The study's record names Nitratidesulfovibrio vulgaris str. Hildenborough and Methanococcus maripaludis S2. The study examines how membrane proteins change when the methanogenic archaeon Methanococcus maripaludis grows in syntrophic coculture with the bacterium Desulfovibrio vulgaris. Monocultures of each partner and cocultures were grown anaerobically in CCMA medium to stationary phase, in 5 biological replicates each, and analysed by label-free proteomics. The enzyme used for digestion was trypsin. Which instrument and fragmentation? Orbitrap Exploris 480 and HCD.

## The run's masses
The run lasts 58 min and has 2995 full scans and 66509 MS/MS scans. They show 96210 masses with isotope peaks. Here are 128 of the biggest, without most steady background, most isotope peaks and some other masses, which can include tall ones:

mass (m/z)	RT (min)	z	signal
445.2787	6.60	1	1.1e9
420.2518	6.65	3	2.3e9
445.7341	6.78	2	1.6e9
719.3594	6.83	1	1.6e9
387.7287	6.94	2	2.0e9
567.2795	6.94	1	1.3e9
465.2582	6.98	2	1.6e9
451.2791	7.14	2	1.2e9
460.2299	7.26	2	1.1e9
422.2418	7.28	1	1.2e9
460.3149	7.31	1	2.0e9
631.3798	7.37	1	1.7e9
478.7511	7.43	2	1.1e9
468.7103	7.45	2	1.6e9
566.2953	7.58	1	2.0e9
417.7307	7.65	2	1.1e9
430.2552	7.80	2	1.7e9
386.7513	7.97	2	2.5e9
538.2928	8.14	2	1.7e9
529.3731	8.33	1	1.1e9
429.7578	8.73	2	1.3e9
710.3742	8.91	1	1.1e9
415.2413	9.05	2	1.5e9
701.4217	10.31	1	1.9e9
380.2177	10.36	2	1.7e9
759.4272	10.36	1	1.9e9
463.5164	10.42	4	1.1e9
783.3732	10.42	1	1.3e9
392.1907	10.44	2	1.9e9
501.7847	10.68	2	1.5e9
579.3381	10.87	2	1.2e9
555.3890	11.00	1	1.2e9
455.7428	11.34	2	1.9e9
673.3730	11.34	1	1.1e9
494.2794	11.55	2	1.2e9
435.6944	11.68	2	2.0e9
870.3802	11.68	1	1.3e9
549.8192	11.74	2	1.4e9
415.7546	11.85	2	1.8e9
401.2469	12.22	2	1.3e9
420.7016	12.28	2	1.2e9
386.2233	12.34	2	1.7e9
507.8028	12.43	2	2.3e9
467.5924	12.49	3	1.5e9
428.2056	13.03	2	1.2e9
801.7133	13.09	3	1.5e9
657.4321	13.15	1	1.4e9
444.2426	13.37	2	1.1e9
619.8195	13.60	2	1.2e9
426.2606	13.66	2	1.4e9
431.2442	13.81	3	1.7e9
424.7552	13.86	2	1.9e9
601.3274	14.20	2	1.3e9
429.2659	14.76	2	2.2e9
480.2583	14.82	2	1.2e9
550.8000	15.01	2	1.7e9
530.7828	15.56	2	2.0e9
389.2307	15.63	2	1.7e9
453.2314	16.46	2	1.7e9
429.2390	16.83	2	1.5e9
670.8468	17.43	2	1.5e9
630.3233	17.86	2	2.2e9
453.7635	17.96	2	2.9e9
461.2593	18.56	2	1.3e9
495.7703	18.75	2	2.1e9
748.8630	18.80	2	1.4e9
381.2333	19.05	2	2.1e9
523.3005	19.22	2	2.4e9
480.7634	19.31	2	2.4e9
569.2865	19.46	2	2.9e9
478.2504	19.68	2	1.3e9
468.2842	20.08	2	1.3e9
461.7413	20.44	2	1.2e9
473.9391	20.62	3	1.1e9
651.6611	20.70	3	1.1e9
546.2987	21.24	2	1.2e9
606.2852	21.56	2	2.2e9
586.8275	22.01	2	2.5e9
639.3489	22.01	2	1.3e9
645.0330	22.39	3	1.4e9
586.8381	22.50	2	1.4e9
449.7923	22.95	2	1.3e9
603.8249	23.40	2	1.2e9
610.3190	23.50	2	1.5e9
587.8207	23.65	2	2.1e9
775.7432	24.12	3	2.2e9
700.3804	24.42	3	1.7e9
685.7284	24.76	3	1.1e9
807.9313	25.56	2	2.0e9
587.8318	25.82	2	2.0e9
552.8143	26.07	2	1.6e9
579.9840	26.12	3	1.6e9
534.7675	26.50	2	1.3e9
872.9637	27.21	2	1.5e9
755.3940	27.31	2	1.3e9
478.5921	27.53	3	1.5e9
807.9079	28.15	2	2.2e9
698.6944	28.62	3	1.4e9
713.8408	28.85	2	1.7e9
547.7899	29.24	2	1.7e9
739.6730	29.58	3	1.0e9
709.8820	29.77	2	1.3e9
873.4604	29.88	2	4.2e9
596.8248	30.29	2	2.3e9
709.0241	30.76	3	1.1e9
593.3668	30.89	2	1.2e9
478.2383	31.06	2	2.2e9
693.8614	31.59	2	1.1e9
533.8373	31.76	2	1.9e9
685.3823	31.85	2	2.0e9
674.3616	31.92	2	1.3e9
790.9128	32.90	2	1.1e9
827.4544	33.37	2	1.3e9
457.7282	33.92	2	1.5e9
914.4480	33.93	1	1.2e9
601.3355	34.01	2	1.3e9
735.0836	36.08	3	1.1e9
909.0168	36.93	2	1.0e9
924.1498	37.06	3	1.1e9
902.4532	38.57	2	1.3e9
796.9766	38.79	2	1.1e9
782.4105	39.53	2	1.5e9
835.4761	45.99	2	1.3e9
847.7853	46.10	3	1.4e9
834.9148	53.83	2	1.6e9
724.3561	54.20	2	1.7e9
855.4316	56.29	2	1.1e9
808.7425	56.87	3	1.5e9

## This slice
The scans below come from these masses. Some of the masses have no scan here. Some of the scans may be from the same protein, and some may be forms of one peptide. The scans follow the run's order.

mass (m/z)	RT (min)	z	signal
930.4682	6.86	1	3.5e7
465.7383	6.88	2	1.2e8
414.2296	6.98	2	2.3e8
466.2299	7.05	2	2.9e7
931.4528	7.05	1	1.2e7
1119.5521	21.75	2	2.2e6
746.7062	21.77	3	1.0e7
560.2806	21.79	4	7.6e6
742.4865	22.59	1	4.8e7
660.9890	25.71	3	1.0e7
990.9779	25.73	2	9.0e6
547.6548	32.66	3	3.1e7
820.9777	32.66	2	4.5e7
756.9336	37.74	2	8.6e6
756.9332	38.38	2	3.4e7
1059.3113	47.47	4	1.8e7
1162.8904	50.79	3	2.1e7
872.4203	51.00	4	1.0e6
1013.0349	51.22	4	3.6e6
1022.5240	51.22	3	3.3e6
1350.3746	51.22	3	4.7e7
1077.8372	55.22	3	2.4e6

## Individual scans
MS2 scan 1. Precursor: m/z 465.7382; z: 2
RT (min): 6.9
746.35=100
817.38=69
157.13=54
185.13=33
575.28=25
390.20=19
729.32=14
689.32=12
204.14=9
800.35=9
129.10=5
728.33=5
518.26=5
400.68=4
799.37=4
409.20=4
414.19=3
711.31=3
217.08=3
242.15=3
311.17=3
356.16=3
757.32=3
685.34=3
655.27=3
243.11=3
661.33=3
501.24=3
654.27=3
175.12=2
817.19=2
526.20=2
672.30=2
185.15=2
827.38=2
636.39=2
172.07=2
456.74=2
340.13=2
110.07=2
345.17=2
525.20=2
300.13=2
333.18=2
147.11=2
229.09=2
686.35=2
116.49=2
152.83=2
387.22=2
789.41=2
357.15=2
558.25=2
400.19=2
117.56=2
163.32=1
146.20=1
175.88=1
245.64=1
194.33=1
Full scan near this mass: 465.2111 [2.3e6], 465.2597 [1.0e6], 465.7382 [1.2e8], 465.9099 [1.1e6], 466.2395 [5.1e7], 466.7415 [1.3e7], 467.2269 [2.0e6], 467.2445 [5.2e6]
Proposed peptide: LAGNGQGEGK
Chance of being right: 99%
From: A-type ATP synthase subunit B (atpB, Q6LYE6, Methanococcus maripaludis)
Peak assignments: y1 +K = 147.11, y2 +G = 204.14, y3 +E = 333.18, y4 +G = 390.20, y5 +Q = 518.26, y6 +G = 575.28, y7 +N = 689.32, y7++ = 345.17, y8 +G = 746.35, y9 +A = 817.38, y9++ = 409.20, b2 +LA = 185.13, b3 +G = 242.15, y1-H2O = 129.10, y5-NH3 = 501.24, y6-NH3 = 558.25, y7-NH3 = 672.30, y8-H2O = 728.33, y8-NH3 = 729.32, y9-H2O = 799.37, y9-NH3 = 800.35, y9-H2O++ = 400.19, y9-NH3++ = 400.68, a2 = 157.13, internal GN = 172.07, internal GNG = 229.09, internal AGN = 243.11, internal NGQ = 300.13, internal GNGQ = 357.15

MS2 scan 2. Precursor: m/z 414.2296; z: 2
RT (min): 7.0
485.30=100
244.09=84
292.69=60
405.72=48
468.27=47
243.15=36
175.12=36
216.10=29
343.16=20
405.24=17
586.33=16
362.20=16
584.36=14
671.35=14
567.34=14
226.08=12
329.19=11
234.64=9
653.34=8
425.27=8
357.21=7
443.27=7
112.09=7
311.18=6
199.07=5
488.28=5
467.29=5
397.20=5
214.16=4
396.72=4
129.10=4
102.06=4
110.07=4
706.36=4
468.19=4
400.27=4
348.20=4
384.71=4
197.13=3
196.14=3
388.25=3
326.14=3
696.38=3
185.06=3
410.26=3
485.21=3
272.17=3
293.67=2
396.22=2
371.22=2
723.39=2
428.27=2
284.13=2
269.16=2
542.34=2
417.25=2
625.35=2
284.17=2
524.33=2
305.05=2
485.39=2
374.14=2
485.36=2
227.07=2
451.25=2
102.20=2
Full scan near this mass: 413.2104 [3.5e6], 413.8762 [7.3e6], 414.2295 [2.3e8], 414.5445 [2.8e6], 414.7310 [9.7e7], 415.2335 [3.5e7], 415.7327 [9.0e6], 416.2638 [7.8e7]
Proposed peptide: NEVPGRR
Chance of being right: 99%
From: A-type ATP synthase subunit B (atpB, Q6LYE6, Methanococcus maripaludis)
Peak assignments: y1 +R = 175.12, y3 +GR = 388.25, y4 +P = 485.30, y4++ = 243.15, y5 +V = 584.36, y5++ = 292.69, y6++ +E = 357.21, b2 +NE = 244.09, b3 +V = 343.16, b6 +PGR = 653.34, y3-NH3 = 371.22, y4-H2O = 467.29, y4-NH3 = 468.27, y4-NH3++ = 234.64, y5-NH3 = 567.34, y5-NH3++ = 284.17, y6-NH3 = 696.38, y6-H2O++ = 348.20, b2-H2O = 226.08, b2-NH3 = 227.07, b3-NH3 = 326.14, a2 = 216.10, a6 = 625.35, precursor-NH3++ = 405.72, internal VP = 197.13, internal PGR = 311.18, internal VPGR = 410.26, Imm-E = 102.06, Imm-R-NH3 = 112.09

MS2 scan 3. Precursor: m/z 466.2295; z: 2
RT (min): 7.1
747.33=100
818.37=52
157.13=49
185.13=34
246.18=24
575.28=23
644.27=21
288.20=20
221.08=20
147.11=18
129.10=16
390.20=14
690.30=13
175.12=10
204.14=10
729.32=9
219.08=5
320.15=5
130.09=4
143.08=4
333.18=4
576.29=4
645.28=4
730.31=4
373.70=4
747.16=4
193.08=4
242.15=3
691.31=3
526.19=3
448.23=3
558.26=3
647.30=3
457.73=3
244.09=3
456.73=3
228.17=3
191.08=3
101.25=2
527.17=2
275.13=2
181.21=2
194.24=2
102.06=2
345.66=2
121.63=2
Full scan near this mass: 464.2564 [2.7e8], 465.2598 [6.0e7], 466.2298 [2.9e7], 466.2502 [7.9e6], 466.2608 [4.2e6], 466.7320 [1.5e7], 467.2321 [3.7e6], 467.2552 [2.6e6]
Relative to scan 1, this peptide measures about 0.98 Da heavier. Recurring here: that scan's b2, b3, y1, y2, y3, y4 and y6. Moved by the same mass, divided by the ion's charge: that scan's y7++ to 345.66, y8 to 747.33, y9 to 818.37.
Proposed peptide: LAGN[Deamidated]GQGEGK
Chance of being right: 99%
From: A-type ATP synthase subunit B (atpB, Q6LYE6, Methanococcus maripaludis)
Peak assignments: y1 +K = 147.11, y2 +G = 204.14, y3 +E = 333.18, y4 +G = 390.20, y6 +GQ = 575.28, y7++ +N[Deamidated] = 345.66, y8 +G = 747.33, y9 +A = 818.37, b2 +LA = 185.13, b3 +G = 242.15, y1-H2O = 129.10, y1-NH3 = 130.09, y6-NH3 = 558.26, y8-H2O = 729.32, a2 = 157.13, internal AGN[Deamidated] = 244.09, Imm-E = 102.06

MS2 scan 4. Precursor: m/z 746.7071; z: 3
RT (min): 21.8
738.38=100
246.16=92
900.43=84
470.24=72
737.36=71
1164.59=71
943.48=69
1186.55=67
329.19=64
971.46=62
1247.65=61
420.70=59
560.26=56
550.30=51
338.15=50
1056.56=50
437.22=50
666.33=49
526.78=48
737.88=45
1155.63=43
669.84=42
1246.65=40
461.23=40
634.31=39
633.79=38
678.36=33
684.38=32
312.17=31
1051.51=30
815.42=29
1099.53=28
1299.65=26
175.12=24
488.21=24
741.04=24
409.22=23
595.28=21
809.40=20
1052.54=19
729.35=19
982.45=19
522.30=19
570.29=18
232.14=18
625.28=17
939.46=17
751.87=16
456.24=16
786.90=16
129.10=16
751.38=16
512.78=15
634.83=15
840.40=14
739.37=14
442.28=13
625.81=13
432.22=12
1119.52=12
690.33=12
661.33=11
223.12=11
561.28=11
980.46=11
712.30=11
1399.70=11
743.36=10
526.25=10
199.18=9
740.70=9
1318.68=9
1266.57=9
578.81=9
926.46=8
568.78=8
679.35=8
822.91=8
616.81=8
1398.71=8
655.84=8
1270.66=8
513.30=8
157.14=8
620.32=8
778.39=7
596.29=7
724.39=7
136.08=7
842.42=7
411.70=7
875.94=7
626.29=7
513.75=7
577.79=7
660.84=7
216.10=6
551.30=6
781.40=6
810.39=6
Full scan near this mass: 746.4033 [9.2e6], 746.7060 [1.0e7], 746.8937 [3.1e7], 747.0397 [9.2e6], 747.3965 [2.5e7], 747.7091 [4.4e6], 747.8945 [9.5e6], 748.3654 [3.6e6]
Proposed peptide: TRDDHSKVISQAYAAYAEGR
Chance of being right: 99%
From: A-type ATP synthase subunit B (atpB, Q6LYE6, Methanococcus maripaludis)
Peak assignments: y1 +R = 175.12, y2 +G = 232.14, y4 +AE = 432.22, y5 +Y = 595.28, y6 +A = 666.33, y7 +A = 737.36, y8 +Y = 900.43, y9 +A = 971.46, y10 +Q = 1099.53, y11 +S = 1186.55, y12 +I = 1299.65, y13 +V = 1398.71, y16++ +HSK = 875.94, b4 = 488.21, b5 +H = 625.28, b6 +S = 712.30, b7 +K = 840.40, b7++ = 420.70, b8 +V = 939.46, b8++ = 470.24, b9 +I = 1052.54, b9++ = 526.78, b10++ +S = 570.29, b12++ +QA = 669.84, b13++ +Y = 751.38, b14++ +A = 786.90, y18-NH3++ = 982.45, b7-H2O++ = 411.70, b8-H2O++ = 461.23, b10-H2O++ = 561.28, b11-NH3++ = 625.81, b12-H2O++ = 660.84, b12-NH3++ = 661.33, b14-NH3++ = 778.39, precursor-H2O+++ = 740.70, precursor-NH3+++ = 741.04, Imm-Y = 136.08, y13 isotope = 1399.70

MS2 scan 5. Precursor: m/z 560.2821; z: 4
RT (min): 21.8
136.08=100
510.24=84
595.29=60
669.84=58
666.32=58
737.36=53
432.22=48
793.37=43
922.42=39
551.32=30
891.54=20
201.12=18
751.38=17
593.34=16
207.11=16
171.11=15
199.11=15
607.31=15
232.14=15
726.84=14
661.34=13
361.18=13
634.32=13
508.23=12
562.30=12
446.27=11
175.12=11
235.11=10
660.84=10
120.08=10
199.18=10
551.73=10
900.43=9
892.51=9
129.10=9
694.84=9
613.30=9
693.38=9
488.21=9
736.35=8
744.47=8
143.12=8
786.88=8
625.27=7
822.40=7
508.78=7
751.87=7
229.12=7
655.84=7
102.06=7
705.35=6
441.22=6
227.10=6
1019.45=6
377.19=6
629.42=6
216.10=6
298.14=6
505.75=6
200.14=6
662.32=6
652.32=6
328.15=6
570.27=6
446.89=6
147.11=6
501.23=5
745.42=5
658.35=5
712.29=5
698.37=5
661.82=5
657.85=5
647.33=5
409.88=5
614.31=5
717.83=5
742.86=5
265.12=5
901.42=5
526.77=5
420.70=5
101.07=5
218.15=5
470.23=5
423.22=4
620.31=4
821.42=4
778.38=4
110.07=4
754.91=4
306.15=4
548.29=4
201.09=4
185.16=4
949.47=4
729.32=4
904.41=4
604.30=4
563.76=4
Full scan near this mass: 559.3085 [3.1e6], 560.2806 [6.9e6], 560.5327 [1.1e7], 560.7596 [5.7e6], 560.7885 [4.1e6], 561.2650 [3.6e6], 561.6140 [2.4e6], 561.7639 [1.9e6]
The same neutral mass as scan 4, at another charge and at about the same time. The peaks in common include that scan's b14++, y1, y2, y4, y5, y6, y7 and y8.
Proposed peptide: TRDDHSKVISQAYAAYAEGR
Chance of being right: 99%
From: A-type ATP synthase subunit B (atpB, Q6LYE6, Methanococcus maripaludis)
Peak assignments: y1 +R = 175.12, y2 +G = 232.14, y3 +E = 361.18, y4 +A = 432.22, y5 +Y = 595.29, y5++ = 298.14, y6 +A = 666.32, y7 +A = 737.36, y8 +Y = 900.43, b4 = 488.21, b5 +H = 625.27, b6 +S = 712.29, b7++ +K = 420.70, b8++ +V = 470.23, b9++ +I = 526.77, b11++ +SQ = 634.32, b11+++ = 423.22, b12++ +A = 669.84, b12+++ = 446.89, b13++ +Y = 751.38, b14++ +A = 786.88, b15++ +A = 822.40, y14-H2O++ = 754.91, b12-H2O++ = 660.84, b12-NH3++ = 661.34, b13-NH3++ = 742.86, b14-NH3++ = 778.38, internal AE = 201.09, internal IS = 201.12, internal AY-CO = 207.11, internal SQ = 216.10, internal AY = 235.11, internal AYA = 306.15, Imm-Q = 101.07, Imm-E = 102.06, Imm-H = 110.07, Imm-Y = 136.08
Apparently also in the isolation window: TPEGEVMAMR/2 at m/z 560.76, with b2 = 199.11, b3 = 328.15, y5 = 607.31, y6 = 736.35, y7 = 793.37, y8 = 922.42

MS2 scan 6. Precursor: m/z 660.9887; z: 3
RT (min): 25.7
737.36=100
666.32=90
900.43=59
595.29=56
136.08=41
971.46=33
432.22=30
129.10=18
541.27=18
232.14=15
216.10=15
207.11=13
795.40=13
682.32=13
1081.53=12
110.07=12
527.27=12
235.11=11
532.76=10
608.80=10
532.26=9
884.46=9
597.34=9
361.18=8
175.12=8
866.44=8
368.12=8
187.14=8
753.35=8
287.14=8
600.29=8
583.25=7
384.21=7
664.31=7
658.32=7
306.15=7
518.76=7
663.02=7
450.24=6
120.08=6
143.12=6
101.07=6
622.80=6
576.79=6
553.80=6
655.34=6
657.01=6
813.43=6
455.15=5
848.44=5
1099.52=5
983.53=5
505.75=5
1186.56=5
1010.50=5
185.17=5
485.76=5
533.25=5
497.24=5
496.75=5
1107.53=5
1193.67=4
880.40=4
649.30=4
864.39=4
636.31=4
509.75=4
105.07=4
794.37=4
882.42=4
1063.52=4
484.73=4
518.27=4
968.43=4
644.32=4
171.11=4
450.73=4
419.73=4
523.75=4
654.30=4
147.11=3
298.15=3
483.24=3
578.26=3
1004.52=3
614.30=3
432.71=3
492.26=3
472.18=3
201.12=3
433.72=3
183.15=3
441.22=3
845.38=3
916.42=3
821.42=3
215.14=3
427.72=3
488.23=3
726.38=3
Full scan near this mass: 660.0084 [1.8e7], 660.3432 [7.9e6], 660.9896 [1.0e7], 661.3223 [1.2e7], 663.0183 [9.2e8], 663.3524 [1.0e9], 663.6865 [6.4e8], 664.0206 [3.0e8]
Against scan 5, this peptide measures about 257.16 Da lighter. Recurring here: scan 5's y2, y3, y4, y5, y5++, y6, y7 and y8. Moved by the same mass, divided by the ion's charge: that scan's b5 to 368.12 (b3 here), b11++ to 505.75 (b9++ here), b12++ to 541.27 (b10++ here), b13++ to 622.80 (b11++ here), b14++ to 658.32 (b12++ here).
Proposed peptide: DDHSKVISQAYAAYAEGR
Chance of being right: 99%
From: A-type ATP synthase subunit B (atpB, Q6LYE6, Methanococcus maripaludis)
Peak assignments: y1 +R = 175.12, y2 +G = 232.14, y3 +E = 361.18, y4 +A = 432.22, y5 +Y = 595.29, y5++ = 298.15, y6 +A = 666.32, y7 +A = 737.36, y8 +Y = 900.43, y9 +A = 971.46, y10 +Q = 1099.52, y11 +S = 1186.56, b3 +DDH = 368.12, b4 +S = 455.15, b5 +K = 583.25, b6 +V = 682.32, b7 +I = 795.40, b9 +SQ = 1010.50, b9++ = 505.75, b10 +A = 1081.53, b10++ = 541.27, b11++ +Y = 622.80, b12++ +A = 658.32, y5-NH3 = 578.26, b6-H2O = 664.31, b8-H2O++ = 432.71, b9-H2O++ = 496.75, b9-NH3++ = 497.24, b10-H2O = 1063.52, b10-H2O++ = 532.26, b10-NH3++ = 532.76, b11-NH3++ = 614.30, internal IS = 201.12, internal AY-CO = 207.11, internal SQ = 216.10, internal AY = 235.11, internal SQA = 287.14, internal AYA = 306.15, Imm-Q = 101.07, Imm-H = 110.07, Imm-Y = 136.08

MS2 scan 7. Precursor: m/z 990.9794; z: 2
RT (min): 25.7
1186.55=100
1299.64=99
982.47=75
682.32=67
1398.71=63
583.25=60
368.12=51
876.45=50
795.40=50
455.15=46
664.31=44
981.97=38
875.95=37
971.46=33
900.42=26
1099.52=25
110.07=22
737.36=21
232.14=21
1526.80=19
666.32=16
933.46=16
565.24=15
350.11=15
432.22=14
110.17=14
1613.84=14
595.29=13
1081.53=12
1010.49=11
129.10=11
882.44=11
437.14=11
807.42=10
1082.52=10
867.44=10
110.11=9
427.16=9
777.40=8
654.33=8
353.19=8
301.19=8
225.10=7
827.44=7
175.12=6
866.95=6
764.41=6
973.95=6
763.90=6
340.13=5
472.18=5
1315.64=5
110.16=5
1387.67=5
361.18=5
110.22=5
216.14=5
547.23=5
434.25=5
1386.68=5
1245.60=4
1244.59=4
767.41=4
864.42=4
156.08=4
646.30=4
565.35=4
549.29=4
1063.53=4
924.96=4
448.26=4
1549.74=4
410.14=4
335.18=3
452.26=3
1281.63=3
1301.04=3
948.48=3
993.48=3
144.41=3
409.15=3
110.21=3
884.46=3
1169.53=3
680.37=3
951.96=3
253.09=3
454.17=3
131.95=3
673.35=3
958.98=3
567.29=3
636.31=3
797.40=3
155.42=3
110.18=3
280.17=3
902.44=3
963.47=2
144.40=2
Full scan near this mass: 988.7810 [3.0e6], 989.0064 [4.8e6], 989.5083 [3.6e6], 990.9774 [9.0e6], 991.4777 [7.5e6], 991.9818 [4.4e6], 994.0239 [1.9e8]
The same neutral mass as scan 6, at another charge and at about the same time. Shared peaks include that scan's y4, y5, y6, y7, y8, y9, y10 and y11.
Proposed peptide: DDHSKVISQAYAAYAEGR
Chance of being right: 99%
From: A-type ATP synthase subunit B (atpB, Q6LYE6, Methanococcus maripaludis)
Peak assignments: y1 +R = 175.12, y2 +G = 232.14, y3 +E = 361.18, y4 +A = 432.22, y5 +Y = 595.29, y6 +A = 666.32, y7 +A = 737.36, y8 +Y = 900.42, y9 +A = 971.46, y10 +Q = 1099.52, y11 +S = 1186.55, y12 +I = 1299.64, y13 +V = 1398.71, y14 +K = 1526.80, y14++ = 763.90, y15 +S = 1613.84, y15++ = 807.42, y16++ +H = 875.95, y17++ +D = 933.46, b3 +DDH = 368.12, b4 +S = 455.15, b5 +K = 583.25, b6 +V = 682.32, b7 +I = 795.40, b8 +S = 882.44, b9 +Q = 1010.49, b10 +A = 1081.53, b11 +Y = 1244.59, b12 +A = 1315.64, b13 +A = 1386.68, b14 +Y = 1549.74, y11-NH3 = 1169.53, y12-H2O = 1281.63, y16-H2O++ = 866.95, y16-NH3++ = 867.44, y17-NH3++ = 924.96, b3-H2O = 350.11, b4-H2O = 437.14, b5-H2O = 565.24, b6-H2O = 664.31, b7-H2O = 777.40, b8-H2O = 864.42, b10-H2O = 1063.53, a3 = 340.13, a4 = 427.16, a6 = 654.33, a7 = 767.41, precursor-H2O++ = 981.97, precursor-NH3++ = 982.47, internal SK = 216.14, internal HS = 225.10, internal DH = 253.09, internal HSK-H2O = 335.18, internal HSK = 353.19, internal HSKV = 452.26, Imm-H = 110.07, y14++ isotope = 764.41, y16++ isotope = 876.45, b11 isotope = 1245.60

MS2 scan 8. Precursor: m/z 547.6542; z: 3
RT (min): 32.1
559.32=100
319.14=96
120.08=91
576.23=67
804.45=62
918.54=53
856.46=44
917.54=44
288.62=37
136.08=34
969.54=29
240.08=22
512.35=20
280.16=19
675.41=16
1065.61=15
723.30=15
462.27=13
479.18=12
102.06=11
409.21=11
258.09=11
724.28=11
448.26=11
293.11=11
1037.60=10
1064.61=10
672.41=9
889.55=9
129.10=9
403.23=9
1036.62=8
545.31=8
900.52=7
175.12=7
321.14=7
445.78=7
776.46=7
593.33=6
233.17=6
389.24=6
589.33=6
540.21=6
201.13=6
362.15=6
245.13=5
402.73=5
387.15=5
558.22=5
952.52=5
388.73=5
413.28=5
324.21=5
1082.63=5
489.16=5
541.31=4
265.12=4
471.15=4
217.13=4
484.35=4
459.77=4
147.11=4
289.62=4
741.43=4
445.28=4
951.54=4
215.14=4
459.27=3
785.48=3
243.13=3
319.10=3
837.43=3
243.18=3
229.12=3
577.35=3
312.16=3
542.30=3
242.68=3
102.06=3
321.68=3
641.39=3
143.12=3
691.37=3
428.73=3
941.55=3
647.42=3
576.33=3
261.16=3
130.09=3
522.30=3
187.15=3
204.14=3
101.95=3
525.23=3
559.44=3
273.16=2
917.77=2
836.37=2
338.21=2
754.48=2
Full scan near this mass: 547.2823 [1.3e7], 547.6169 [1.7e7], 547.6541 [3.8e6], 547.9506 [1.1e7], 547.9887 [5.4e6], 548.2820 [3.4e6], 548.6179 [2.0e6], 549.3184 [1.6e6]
Proposed peptide: KGVYPPVDILPSLSR
Chance of being right: 99%
From: A-type ATP synthase subunit B (atpB, Q6LYE6, Methanococcus maripaludis)
Peak assignments: y1 +R = 175.12, y4 +SLS = 462.27, y5 +P = 559.32, y5++ = 280.16, y6 +L = 672.41, y8 +DI = 900.52, b4 = 448.26, b5 +P = 545.31, b5++ = 273.16, b6++ +P = 321.68, b7 +V = 741.43, b8 +D = 856.46, b8++ = 428.73, b9 +I = 969.54, b10 +L = 1082.63, y5-H2O = 541.31, y5-NH3 = 542.30, b9-H2O = 951.54, b9-NH3 = 952.52, b10-H2O = 1064.61, b10-NH3 = 1065.61, a9 = 941.55, internal PVD = 312.16, internal PPVD = 409.21, internal PPVDI = 522.30, Imm-Y = 136.08

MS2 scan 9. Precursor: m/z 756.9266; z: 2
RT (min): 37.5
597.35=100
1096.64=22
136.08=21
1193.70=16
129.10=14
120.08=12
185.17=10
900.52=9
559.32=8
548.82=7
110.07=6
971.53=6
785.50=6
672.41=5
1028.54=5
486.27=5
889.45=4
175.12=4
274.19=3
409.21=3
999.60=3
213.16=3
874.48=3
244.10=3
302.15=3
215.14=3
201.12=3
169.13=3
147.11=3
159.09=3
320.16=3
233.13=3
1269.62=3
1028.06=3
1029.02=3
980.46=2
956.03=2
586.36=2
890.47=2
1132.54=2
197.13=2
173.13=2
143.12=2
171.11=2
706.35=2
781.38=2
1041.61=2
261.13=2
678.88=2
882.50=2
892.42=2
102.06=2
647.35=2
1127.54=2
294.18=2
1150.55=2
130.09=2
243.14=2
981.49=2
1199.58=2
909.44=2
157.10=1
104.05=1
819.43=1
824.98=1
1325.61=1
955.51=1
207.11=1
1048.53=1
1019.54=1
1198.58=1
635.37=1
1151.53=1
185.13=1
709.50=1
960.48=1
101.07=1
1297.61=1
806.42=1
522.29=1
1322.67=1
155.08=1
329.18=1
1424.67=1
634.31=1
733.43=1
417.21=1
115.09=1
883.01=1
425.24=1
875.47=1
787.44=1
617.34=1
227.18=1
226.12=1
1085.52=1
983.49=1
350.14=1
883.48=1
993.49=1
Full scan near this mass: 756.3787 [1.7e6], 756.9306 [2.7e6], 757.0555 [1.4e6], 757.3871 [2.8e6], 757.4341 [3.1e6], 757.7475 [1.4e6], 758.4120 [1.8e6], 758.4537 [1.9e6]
Relative to scan 8, this peptide measures about 128.10 Da lighter. Shared peaks include scan 8's y1, y5, y6 and y8. Shifted by that mass: scan 8's b5 to 417.21 (b4 here).
Proposed peptide: GVYPPVDILPSLSR
Chance of being right: 99%
From: A-type ATP synthase subunit B (atpB, Q6LYE6, Methanococcus maripaludis)
Peak assignments: y1 +R = 175.12, y5 = 559.32, y6 +L = 672.41, y7 +I = 785.50, y8 +D = 900.52, y9 +V = 999.60, y10 +P = 1096.64, y10++ = 548.82, y11 +P = 1193.70, y11++ = 597.35, y12++ +Y = 678.88, b2 +GV = 157.10, b3 +Y = 320.16, b4 +P = 417.21, y8-H2O = 882.50, b3-H2O = 302.15, a2 = 129.10, internal PV-CO = 169.13, internal SL-CO = 173.13, internal PV = 197.13, internal SL = 201.12, internal IL = 227.18, internal YP-CO = 233.13, internal YP = 261.13, internal PPV = 294.18, internal PPVD = 409.21, internal PVDI = 425.24, internal PPVDI = 522.29, Imm-Y = 136.08

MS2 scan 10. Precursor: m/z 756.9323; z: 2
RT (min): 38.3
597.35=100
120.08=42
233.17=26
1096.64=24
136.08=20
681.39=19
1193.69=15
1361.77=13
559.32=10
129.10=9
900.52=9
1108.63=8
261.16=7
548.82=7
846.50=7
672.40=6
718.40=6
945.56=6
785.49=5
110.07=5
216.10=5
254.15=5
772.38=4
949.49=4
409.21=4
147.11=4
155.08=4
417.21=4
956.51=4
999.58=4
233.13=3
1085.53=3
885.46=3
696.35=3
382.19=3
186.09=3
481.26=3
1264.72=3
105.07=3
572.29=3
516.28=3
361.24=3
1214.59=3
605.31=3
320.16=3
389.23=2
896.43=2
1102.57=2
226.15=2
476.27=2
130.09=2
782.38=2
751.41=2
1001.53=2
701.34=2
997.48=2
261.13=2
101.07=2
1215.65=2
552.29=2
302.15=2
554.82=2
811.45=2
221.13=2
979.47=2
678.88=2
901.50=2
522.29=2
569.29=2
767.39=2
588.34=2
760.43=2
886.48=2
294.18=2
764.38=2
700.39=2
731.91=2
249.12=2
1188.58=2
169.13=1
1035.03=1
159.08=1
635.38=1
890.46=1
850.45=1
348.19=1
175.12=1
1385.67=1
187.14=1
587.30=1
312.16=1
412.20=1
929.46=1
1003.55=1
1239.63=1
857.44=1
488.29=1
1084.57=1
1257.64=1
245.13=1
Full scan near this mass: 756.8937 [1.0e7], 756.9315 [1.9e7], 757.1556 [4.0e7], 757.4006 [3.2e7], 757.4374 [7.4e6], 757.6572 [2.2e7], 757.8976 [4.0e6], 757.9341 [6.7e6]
The same precursor as scan 9. The peaks in common include that scan's y7, y8, y9, y10, y10++, y11, y11++ and y12++.
Proposed peptide: GVYPPVDILPSLSR
Chance of being right: 99%
From: A-type ATP synthase subunit B (atpB, Q6LYE6, Methanococcus maripaludis)
Peak assignments: y1 +R = 175.12, y5 = 559.32, y6 +L = 672.40, y7 +I = 785.49, y8 +D = 900.52, y9 +V = 999.58, y10 +P = 1096.64, y10++ = 548.82, y11 +P = 1193.69, y11++ = 597.35, y12++ +Y = 678.88, b3 +GVY = 320.16, b4 +P = 417.21, y2-NH3 = 245.13, y11-H2O++ = 588.34, b3-H2O = 302.15, a2 = 129.10, internal YP-CO = 233.13, internal YP = 261.13, internal PPV = 294.18, internal PVD = 312.16, internal PPVD = 409.21, internal PPVDI = 522.29, internal PPVDIL = 635.38, Imm-Y = 136.08
Apparently also in the isolation window: FLSQPFHVAETFTGTPGVYVKLEDTIK/4 at m/z 756.90, with y1 = 147.11, b2 = 261.16, b3 = 348.19, y3 = 361.24, y4 = 476.27, y5 = 605.31, y6 = 718.40, y7 = 846.50, b7 = 857.44, y8 = 945.56, y9 = 1108.63, y11 = 1264.72, y12 = 1361.77

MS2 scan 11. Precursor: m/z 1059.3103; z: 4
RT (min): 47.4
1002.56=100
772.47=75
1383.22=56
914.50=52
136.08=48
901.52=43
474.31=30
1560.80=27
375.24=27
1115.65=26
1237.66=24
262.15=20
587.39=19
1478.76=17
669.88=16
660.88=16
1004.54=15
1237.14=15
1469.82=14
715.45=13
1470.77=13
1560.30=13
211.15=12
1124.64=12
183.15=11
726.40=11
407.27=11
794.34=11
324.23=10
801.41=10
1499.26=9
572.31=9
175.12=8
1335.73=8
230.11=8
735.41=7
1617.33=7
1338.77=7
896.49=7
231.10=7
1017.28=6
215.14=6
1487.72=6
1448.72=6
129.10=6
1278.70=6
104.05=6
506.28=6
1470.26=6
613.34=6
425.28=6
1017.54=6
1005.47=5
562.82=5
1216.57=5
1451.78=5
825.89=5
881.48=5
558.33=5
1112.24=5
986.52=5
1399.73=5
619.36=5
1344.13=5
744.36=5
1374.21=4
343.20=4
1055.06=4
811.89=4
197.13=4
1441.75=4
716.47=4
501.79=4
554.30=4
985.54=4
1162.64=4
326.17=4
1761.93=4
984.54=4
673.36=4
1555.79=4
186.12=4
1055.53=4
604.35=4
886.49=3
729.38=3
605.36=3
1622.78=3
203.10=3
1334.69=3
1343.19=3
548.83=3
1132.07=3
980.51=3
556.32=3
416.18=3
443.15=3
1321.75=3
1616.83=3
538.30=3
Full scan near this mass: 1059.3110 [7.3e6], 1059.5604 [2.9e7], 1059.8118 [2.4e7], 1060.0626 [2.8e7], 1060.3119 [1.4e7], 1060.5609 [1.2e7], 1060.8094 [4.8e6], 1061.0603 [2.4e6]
Proposed peptide: GKEGTVTQIPILTMPDDDITHPIPDLTGYITEGQIVLSR
Chance of being right: 99%
From: A-type ATP synthase subunit B (atpB, Q6LYE6, Methanococcus maripaludis)
Peak assignments: y1 +R = 175.12, y2 +S = 262.15, y3 +L = 375.24, y4 +V = 474.31, y5 +I = 587.39, y6 +Q = 715.45, y7 +G = 772.47, y8 +E = 901.52, y9 +T = 1002.56, y9++ = 501.79, y10 +I = 1115.65, y10++ = 558.33, y11 +Y = 1278.70, y12 +G = 1335.73, y16 = 1761.93, y16++ = 881.48, y19++ +HPI = 1055.06, y24++ = 1334.69, y25++ +P = 1383.22, y26++ +M = 1448.72, y27++ +T = 1499.26, y28++ +L = 1555.79, b2 +GK = 186.12, b6 = 572.31, b7 +T = 673.36, b8 +Q = 801.41, b9 +I = 914.50, b10++ +P = 506.28, b11 +I = 1124.64, b11++ = 562.82, b12++ +L = 619.36, b13 +T = 1338.77, b13++ = 669.88, b14 +M = 1469.82, b14++ = 735.41, b21++ = 1132.07, b23++ +PI = 1237.14, b25++ +PD = 1343.19, b26++ +L = 1399.73, b28++ +TG = 1478.76, b29++ +Y = 1560.30, b30++ +I = 1616.83, y9-H2O = 984.54, y9-NH3 = 985.54, y25-H2O++ = 1374.21, b6-H2O = 554.30, b9-H2O = 896.49, b13-NH3 = 1321.75, b13-H2O++ = 660.88, b14-H2O = 1451.78, b14-H2O++ = 726.40, b27-NH3++ = 1441.75, b28-NH3++ = 1470.26, internal IP-CO = 183.15, internal LT-H2O = 197.13, internal TE-CO = 203.10, internal IP = 211.15, internal LT = 215.14, internal TQ = 230.11, internal TE = 231.10, internal IPI = 324.23, internal IPD = 326.17, internal TQI = 343.20, internal TEGQ = 416.18, internal PILT = 425.28, internal PILTM = 556.32, Imm-M = 104.05, Imm-Y = 136.08, b28-NH3++ isotope = 1470.77, b29++ isotope = 1560.80, b30++ isotope = 1617.33

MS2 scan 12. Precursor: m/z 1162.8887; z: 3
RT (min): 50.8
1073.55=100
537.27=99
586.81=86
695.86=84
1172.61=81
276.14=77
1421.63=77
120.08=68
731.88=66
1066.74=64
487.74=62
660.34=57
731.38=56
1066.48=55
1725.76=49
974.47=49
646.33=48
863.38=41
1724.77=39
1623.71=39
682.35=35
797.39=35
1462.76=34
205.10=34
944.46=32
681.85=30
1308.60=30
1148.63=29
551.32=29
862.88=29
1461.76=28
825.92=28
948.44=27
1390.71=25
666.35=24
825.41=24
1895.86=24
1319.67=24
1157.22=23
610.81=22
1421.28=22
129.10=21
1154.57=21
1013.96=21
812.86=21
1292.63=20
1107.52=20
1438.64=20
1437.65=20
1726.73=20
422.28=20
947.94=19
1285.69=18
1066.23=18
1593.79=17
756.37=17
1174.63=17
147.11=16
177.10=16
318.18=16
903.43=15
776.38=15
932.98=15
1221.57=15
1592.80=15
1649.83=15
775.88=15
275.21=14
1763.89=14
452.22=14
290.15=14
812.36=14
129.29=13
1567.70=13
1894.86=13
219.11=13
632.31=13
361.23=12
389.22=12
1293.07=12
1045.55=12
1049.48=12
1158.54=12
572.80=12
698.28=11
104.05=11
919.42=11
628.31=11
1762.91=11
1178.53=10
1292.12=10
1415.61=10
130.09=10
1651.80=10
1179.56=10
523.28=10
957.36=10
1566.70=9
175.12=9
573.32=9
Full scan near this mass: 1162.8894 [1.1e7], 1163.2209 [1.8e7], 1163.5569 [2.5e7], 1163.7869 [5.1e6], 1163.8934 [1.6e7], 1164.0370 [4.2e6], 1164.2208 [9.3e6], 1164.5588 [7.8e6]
Proposed peptide: VRGEGEQFAVVFAAMGITGEESNYFMDEFKK
Chance of being right: 99%
From: A-type ATP synthase subunit B (atpB, Q6LYE6, Methanococcus maripaludis)
Peak assignments: y1 +K = 147.11, y2 +K = 275.21, y3 +F = 422.28, y4 +E = 551.32, y5 +D = 666.35, y6 +M = 797.39, y7 +F = 944.46, y8 +Y = 1107.52, y9 +N = 1221.57, y10 +S = 1308.60, y11 +E = 1437.65, y13 +GE = 1623.71, y13++ = 812.36, y14 +T = 1724.77, y14++ = 862.88, y15++ +I = 919.42, y16 +G = 1894.86, y16++ = 947.94, b6 = 628.31, b7 +Q = 756.37, b8 +F = 903.43, b8++ = 452.22, b9 +A = 974.47, b9++ = 487.74, b10 +V = 1073.55, b10++ = 537.27, b11 +V = 1172.61, b11++ = 586.81, b12 +F = 1319.67, b12++ = 660.34, b13 +A = 1390.71, b13++ = 695.86, b14 +A = 1461.76, b14++ = 731.38, b15 +M = 1592.80, b16 +G = 1649.83, b16++ = 825.41, b17 +I = 1762.91, y1-H2O = 129.10, y1-NH3 = 130.09, a10 = 1045.55, precursor-NH3+++ = 1157.22, internal FA = 219.11, internal QF = 276.14, internal FAA = 290.15, internal FAV = 318.18, internal VFAA = 389.22, Imm-M = 104.05, Imm-F = 120.08, b14++ isotope = 731.88, y13++ isotope = 812.86, b16++ isotope = 825.92, y14++ isotope = 863.38, y16++ isotope = 948.44, y11 isotope = 1438.64, b14 isotope = 1462.76, b15 isotope = 1593.79, b17 isotope = 1763.89, y16 isotope = 1895.86

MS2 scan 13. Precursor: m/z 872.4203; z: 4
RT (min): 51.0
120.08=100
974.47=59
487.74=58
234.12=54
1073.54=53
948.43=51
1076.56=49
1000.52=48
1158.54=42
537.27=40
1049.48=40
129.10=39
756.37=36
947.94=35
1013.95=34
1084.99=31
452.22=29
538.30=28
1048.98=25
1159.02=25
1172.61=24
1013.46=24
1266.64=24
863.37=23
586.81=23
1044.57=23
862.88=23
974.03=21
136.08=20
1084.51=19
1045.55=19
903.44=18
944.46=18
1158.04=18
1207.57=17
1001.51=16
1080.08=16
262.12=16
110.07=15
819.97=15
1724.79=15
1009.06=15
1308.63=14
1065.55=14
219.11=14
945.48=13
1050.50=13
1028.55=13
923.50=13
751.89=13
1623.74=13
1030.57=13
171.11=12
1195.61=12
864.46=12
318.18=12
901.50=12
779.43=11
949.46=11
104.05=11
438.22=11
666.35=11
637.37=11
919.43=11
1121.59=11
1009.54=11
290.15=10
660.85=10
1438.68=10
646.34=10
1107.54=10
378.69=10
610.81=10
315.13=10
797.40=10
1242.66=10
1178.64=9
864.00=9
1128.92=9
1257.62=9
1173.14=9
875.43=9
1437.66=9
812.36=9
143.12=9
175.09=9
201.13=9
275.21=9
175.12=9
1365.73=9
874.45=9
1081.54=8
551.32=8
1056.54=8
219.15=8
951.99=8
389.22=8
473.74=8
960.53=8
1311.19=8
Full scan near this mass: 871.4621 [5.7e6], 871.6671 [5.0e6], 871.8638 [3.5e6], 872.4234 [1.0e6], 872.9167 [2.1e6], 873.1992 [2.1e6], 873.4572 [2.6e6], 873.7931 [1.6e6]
The same neutral mass as scan 12, in a different charge state and at about the same time. The peaks in common include scan 12's y10, y11, y13, y13++, y14, y14++, y15++ and y16++.
Proposed peptide: VRGEGEQFAVVFAAMGITGEESNYFMDEFKK
Chance of being right: 99%
From: A-type ATP synthase subunit B (atpB, Q6LYE6, Methanococcus maripaludis)
Peak assignments: y2 +KK = 275.21, y4 +EF = 551.32, y5 +D = 666.35, y6 +M = 797.40, y7 +F = 944.46, y8 +Y = 1107.54, y10 +SN = 1308.63, y11 +E = 1437.66, y13 +GE = 1623.74, y13++ = 812.36, y14 +T = 1724.79, y14++ = 862.88, y15++ +I = 919.43, y16++ +G = 947.94, y17++ +M = 1013.46, y18++ +A = 1048.98, y19++ +A = 1084.51, y20++ +F = 1158.04, y21++ +V = 1207.57, b7 = 756.37, b7++ = 378.69, b8 +F = 903.44, b8++ = 452.22, b9 +A = 974.47, b9++ = 487.74, b10 +V = 1073.54, b10++ = 537.27, b11 +V = 1172.61, b11++ = 586.81, y1-H2O = 129.10, b19-H2O++ = 951.99, b21-NH3++ = 1081.54, a10 = 1045.55, internal FAA = 290.15, internal GEQ = 315.13, internal FAV = 318.18, internal VFAA = 389.22, Imm-M = 104.05, Imm-F = 120.08, Imm-Y = 136.08, y16++ isotope = 948.43, y17++ isotope = 1013.95, y18++ isotope = 1049.48, y20++ isotope = 1158.54

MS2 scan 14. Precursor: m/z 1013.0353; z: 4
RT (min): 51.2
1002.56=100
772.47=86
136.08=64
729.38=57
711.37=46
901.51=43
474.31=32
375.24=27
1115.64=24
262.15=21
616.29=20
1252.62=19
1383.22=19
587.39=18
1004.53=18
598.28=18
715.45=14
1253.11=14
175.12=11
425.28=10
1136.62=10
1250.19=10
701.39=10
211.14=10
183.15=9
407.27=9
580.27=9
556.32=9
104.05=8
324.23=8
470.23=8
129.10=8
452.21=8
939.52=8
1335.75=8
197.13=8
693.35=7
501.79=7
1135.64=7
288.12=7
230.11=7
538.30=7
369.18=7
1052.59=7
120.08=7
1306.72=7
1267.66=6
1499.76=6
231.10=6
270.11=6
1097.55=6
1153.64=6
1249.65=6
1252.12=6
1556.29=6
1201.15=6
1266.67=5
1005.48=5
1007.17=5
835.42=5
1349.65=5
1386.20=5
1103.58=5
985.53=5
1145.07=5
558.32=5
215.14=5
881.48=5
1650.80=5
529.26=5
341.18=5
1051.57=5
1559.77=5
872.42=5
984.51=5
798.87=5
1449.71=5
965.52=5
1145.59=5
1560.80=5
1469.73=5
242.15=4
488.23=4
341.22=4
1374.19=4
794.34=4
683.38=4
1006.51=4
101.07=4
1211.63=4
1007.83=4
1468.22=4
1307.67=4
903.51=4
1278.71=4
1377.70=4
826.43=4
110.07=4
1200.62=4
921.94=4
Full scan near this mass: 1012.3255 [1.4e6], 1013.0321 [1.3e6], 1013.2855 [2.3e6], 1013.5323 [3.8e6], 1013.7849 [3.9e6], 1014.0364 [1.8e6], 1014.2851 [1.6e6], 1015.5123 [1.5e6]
Against scan 11, the neutral mass is about 185.10 Da lighter. Shared peaks include that scan's y9, y9++, y10, y10++, y11, y12, y16++ and y25++. Moved by the same mass, divided by the ion's charge: scan 11's b11 to 939.52 (b9 here), b13 to 1153.64 (b11 here), b28++ to 1386.20 (b26++ here).
Proposed peptide: EGTVTQIPILTMPDDDITHPIPDLTGYITEGQIVLSR
Chance of being right: 99%
From: A-type ATP synthase subunit B (atpB, Q6LYE6, Methanococcus maripaludis)
Peak assignments: y1 +R = 175.12, y2 +S = 262.15, y3 +L = 375.24, y4 +V = 474.31, y5 +I = 587.39, y6 +Q = 715.45, y7 +G = 772.47, y8 +E = 901.51, y9 +T = 1002.56, y9++ = 501.79, y10 +I = 1115.64, y10++ = 558.32, y11 +Y = 1278.71, y12 +G = 1335.75, y16++ = 881.48, y25++ = 1383.22, b3 +EGT = 288.12, b5 +VT = 488.23, b6 +Q = 616.29, b7 +I = 729.38, b8 +P = 826.43, b9 +I = 939.52, b10 +L = 1052.59, b11 +T = 1153.64, b26++ = 1386.20, y9-NH3 = 985.53, y25-H2O++ = 1374.19, b3-H2O = 270.11, b4-H2O = 369.18, b5-H2O = 470.23, b6-H2O = 598.28, b7-H2O = 711.37, b11-H2O = 1135.64, b11-NH3 = 1136.62, b12-H2O = 1266.67, b12-NH3 = 1267.66, b26-NH3++ = 1377.70, a7 = 701.39, internal IP-CO = 183.15, internal LT-H2O = 197.13, internal IP = 211.14, internal LT = 215.14, internal TQ = 230.11, internal TE = 231.10, internal QI = 242.15, internal IPI = 324.23, internal QIV = 341.22, internal PILT = 425.28, internal PILTM = 556.32, Imm-Q = 101.07, Imm-M = 104.05, Imm-H = 110.07, Imm-Y = 136.08

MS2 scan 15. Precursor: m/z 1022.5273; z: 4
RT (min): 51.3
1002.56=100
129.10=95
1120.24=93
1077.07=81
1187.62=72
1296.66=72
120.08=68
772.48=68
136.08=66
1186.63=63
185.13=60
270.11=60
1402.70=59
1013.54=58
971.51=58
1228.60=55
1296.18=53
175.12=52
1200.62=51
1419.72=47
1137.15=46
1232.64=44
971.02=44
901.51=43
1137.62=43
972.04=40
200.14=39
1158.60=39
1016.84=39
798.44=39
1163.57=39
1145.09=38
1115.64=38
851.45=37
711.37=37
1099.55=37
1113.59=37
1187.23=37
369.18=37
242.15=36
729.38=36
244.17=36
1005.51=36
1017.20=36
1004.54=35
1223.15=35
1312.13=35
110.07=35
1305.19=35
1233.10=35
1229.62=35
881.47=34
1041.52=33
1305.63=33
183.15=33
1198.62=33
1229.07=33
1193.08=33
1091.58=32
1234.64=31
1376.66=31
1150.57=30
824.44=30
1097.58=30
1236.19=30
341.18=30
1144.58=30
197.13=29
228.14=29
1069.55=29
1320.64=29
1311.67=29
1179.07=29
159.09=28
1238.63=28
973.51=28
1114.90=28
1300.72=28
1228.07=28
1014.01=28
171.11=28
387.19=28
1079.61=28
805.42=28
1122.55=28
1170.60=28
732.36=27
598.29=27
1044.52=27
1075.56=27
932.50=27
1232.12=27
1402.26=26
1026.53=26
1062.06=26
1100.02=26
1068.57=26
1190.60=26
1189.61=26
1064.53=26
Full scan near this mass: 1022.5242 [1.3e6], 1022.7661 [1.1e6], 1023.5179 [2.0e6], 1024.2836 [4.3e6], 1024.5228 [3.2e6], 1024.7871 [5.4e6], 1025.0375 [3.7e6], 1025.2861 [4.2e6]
Proposed peptide: EGTVTQIPILTM[Oxidation]PDDDITHPIPDLTGYITEGQIVLSR, carrying a sodium ion in place of a proton (+21.982 Da) at an undetermined site
Chance of being right: 15%
Other possibilities: EGTVTQIPILTMPDDDITH[Oxidation]PIPDLTGYITEGQIVLSR, carrying a sodium ion in place of a proton (+21.982 Da) at an undetermined site (15%)
From: A-type ATP synthase subunit B (atpB, Q6LYE6, Methanococcus maripaludis), if the peptide is right
Peak assignments, assuming the first: y1 +R = 175.12, y7 = 772.48, y8 +E = 901.51, y9 +T = 1002.56, y10 +I = 1115.64, y16++ = 881.47, y30+++ = 1120.24, y32+++ +QI = 1200.62, b4 = 387.19, b7 +TQI = 729.38, b21++ = 1163.57, b25++ = 1376.66, y15-NH3++ = 824.44, b3-H2O = 270.11, b4-H2O = 369.18, b6-H2O = 598.29, b7-H2O = 711.37, Imm-H = 110.07, Imm-Y = 136.08

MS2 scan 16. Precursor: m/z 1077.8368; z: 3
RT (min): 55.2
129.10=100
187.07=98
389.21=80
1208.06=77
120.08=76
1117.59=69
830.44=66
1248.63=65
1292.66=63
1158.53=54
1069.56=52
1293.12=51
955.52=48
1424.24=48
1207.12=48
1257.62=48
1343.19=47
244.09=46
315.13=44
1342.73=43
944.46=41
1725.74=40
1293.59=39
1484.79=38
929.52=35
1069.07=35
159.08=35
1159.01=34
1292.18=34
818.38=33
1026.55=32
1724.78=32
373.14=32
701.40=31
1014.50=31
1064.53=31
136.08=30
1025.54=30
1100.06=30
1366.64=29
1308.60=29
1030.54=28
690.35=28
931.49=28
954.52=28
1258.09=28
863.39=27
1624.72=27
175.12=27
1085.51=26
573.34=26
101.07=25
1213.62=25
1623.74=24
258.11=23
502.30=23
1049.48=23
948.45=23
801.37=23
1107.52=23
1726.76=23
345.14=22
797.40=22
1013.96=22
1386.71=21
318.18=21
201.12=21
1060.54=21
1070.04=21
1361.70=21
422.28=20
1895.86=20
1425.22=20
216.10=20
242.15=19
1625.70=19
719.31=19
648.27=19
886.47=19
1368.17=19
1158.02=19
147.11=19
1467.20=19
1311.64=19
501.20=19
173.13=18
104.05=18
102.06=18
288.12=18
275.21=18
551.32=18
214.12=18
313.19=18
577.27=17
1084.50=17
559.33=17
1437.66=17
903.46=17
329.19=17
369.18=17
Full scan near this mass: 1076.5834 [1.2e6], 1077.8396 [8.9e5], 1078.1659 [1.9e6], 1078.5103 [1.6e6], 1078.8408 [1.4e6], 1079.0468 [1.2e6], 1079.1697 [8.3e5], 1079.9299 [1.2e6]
Relative to scan 12, this peptide measures about 255.16 Da lighter. Shared peaks include scan 12's y4, y6, y7, y8, y10, y11, y13 and y14. Shifted by that mass: that scan's b8 to 648.27 (b6 here), b9 to 719.31 (b7 here), b10 to 818.38 (b8 here).
Proposed peptide: GEGEQFAVVFAAMGITGEESNYFMDEFKK
Chance of being right: 99%
From: A-type ATP synthase subunit B (atpB, Q6LYE6, Methanococcus maripaludis)
Peak assignments: y1 +K = 147.11, y2 +K = 275.21, y3 +F = 422.28, y4 +E = 551.32, y6 +MD = 797.40, y7 +F = 944.46, y8 +Y = 1107.52, y10 +SN = 1308.60, y11 +E = 1437.66, y13 +GE = 1623.74, y14 +T = 1724.78, y19++ = 1084.50, y20++ +F = 1158.02, b2 +GE = 187.07, b3 +G = 244.09, b4 +E = 373.14, b5 +Q = 501.20, b6 +F = 648.27, b7 +A = 719.31, b8 +V = 818.38, y1-H2O = 129.10, a2 = 159.08, a3 = 216.10, a4 = 345.14, internal TGE = 288.12, internal GEQ = 315.13, internal FAV = 318.18, internal GITG = 329.19, Imm-Q = 101.07, Imm-E = 102.06, Imm-M = 104.05, Imm-F = 120.08, Imm-Y = 136.08

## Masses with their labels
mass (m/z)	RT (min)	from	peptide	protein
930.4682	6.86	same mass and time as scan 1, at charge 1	LAGNGQGEGK	atpB
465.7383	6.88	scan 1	LAGNGQGEGK	atpB
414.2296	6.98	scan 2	NEVPGRR	atpB
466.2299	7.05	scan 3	LAGN[Deamidated]GQGEGK	atpB
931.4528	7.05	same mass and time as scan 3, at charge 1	LAGN[Deamidated]GQGEGK	atpB
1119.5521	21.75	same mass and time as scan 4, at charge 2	TRDDHSKVISQAYAAYAEGR	atpB
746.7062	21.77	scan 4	TRDDHSKVISQAYAAYAEGR	atpB
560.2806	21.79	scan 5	TRDDHSKVISQAYAAYAEGR	atpB
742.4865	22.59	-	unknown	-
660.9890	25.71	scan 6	DDHSKVISQAYAAYAEGR	atpB
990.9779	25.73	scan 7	DDHSKVISQAYAAYAEGR	atpB
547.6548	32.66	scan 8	KGVYPPVDILPSLSR	atpB
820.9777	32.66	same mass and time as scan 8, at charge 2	KGVYPPVDILPSLSR	atpB
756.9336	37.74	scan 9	GVYPPVDILPSLSR	atpB
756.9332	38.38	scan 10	GVYPPVDILPSLSR	atpB
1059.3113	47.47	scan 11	GKEGTVTQIPILTMPDDDITHPIPDLTGYITEGQIVLSR	atpB
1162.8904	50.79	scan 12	VRGEGEQFAVVFAAMGITGEESNYFMDEFKK	atpB
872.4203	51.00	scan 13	VRGEGEQFAVVFAAMGITGEESNYFMDEFKK	atpB
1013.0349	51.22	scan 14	EGTVTQIPILTMPDDDITHPIPDLTGYITEGQIVLSR	atpB
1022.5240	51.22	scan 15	EGTVTQIPILTM[Oxidation]PDDDITHPIPDLTGYITEGQIVLSR with a sodium ion in place of a proton (+21.982 Da) (unlocalised) (only a guess)	atpB, if the peptide is right
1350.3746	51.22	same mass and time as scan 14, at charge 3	EGTVTQIPILTMPDDDITHPIPDLTGYITEGQIVLSR	atpB
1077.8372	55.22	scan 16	GEGEQFAVVFAAMGITGEESNYFMDEFKK	atpB

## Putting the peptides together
- Scans 1, 2, 3, 4, 5, 6, 7, 8, 9, 10, 11, 12, 13, 14 and 16: 10 peptides of A-type ATP synthase subunit B (atpB, Q6LYE6, Methanococcus maripaludis). These scans cover residues 175-205, 270-276, 298-336 and 341-385 of its 462 residues. Scan 15 may belong here too.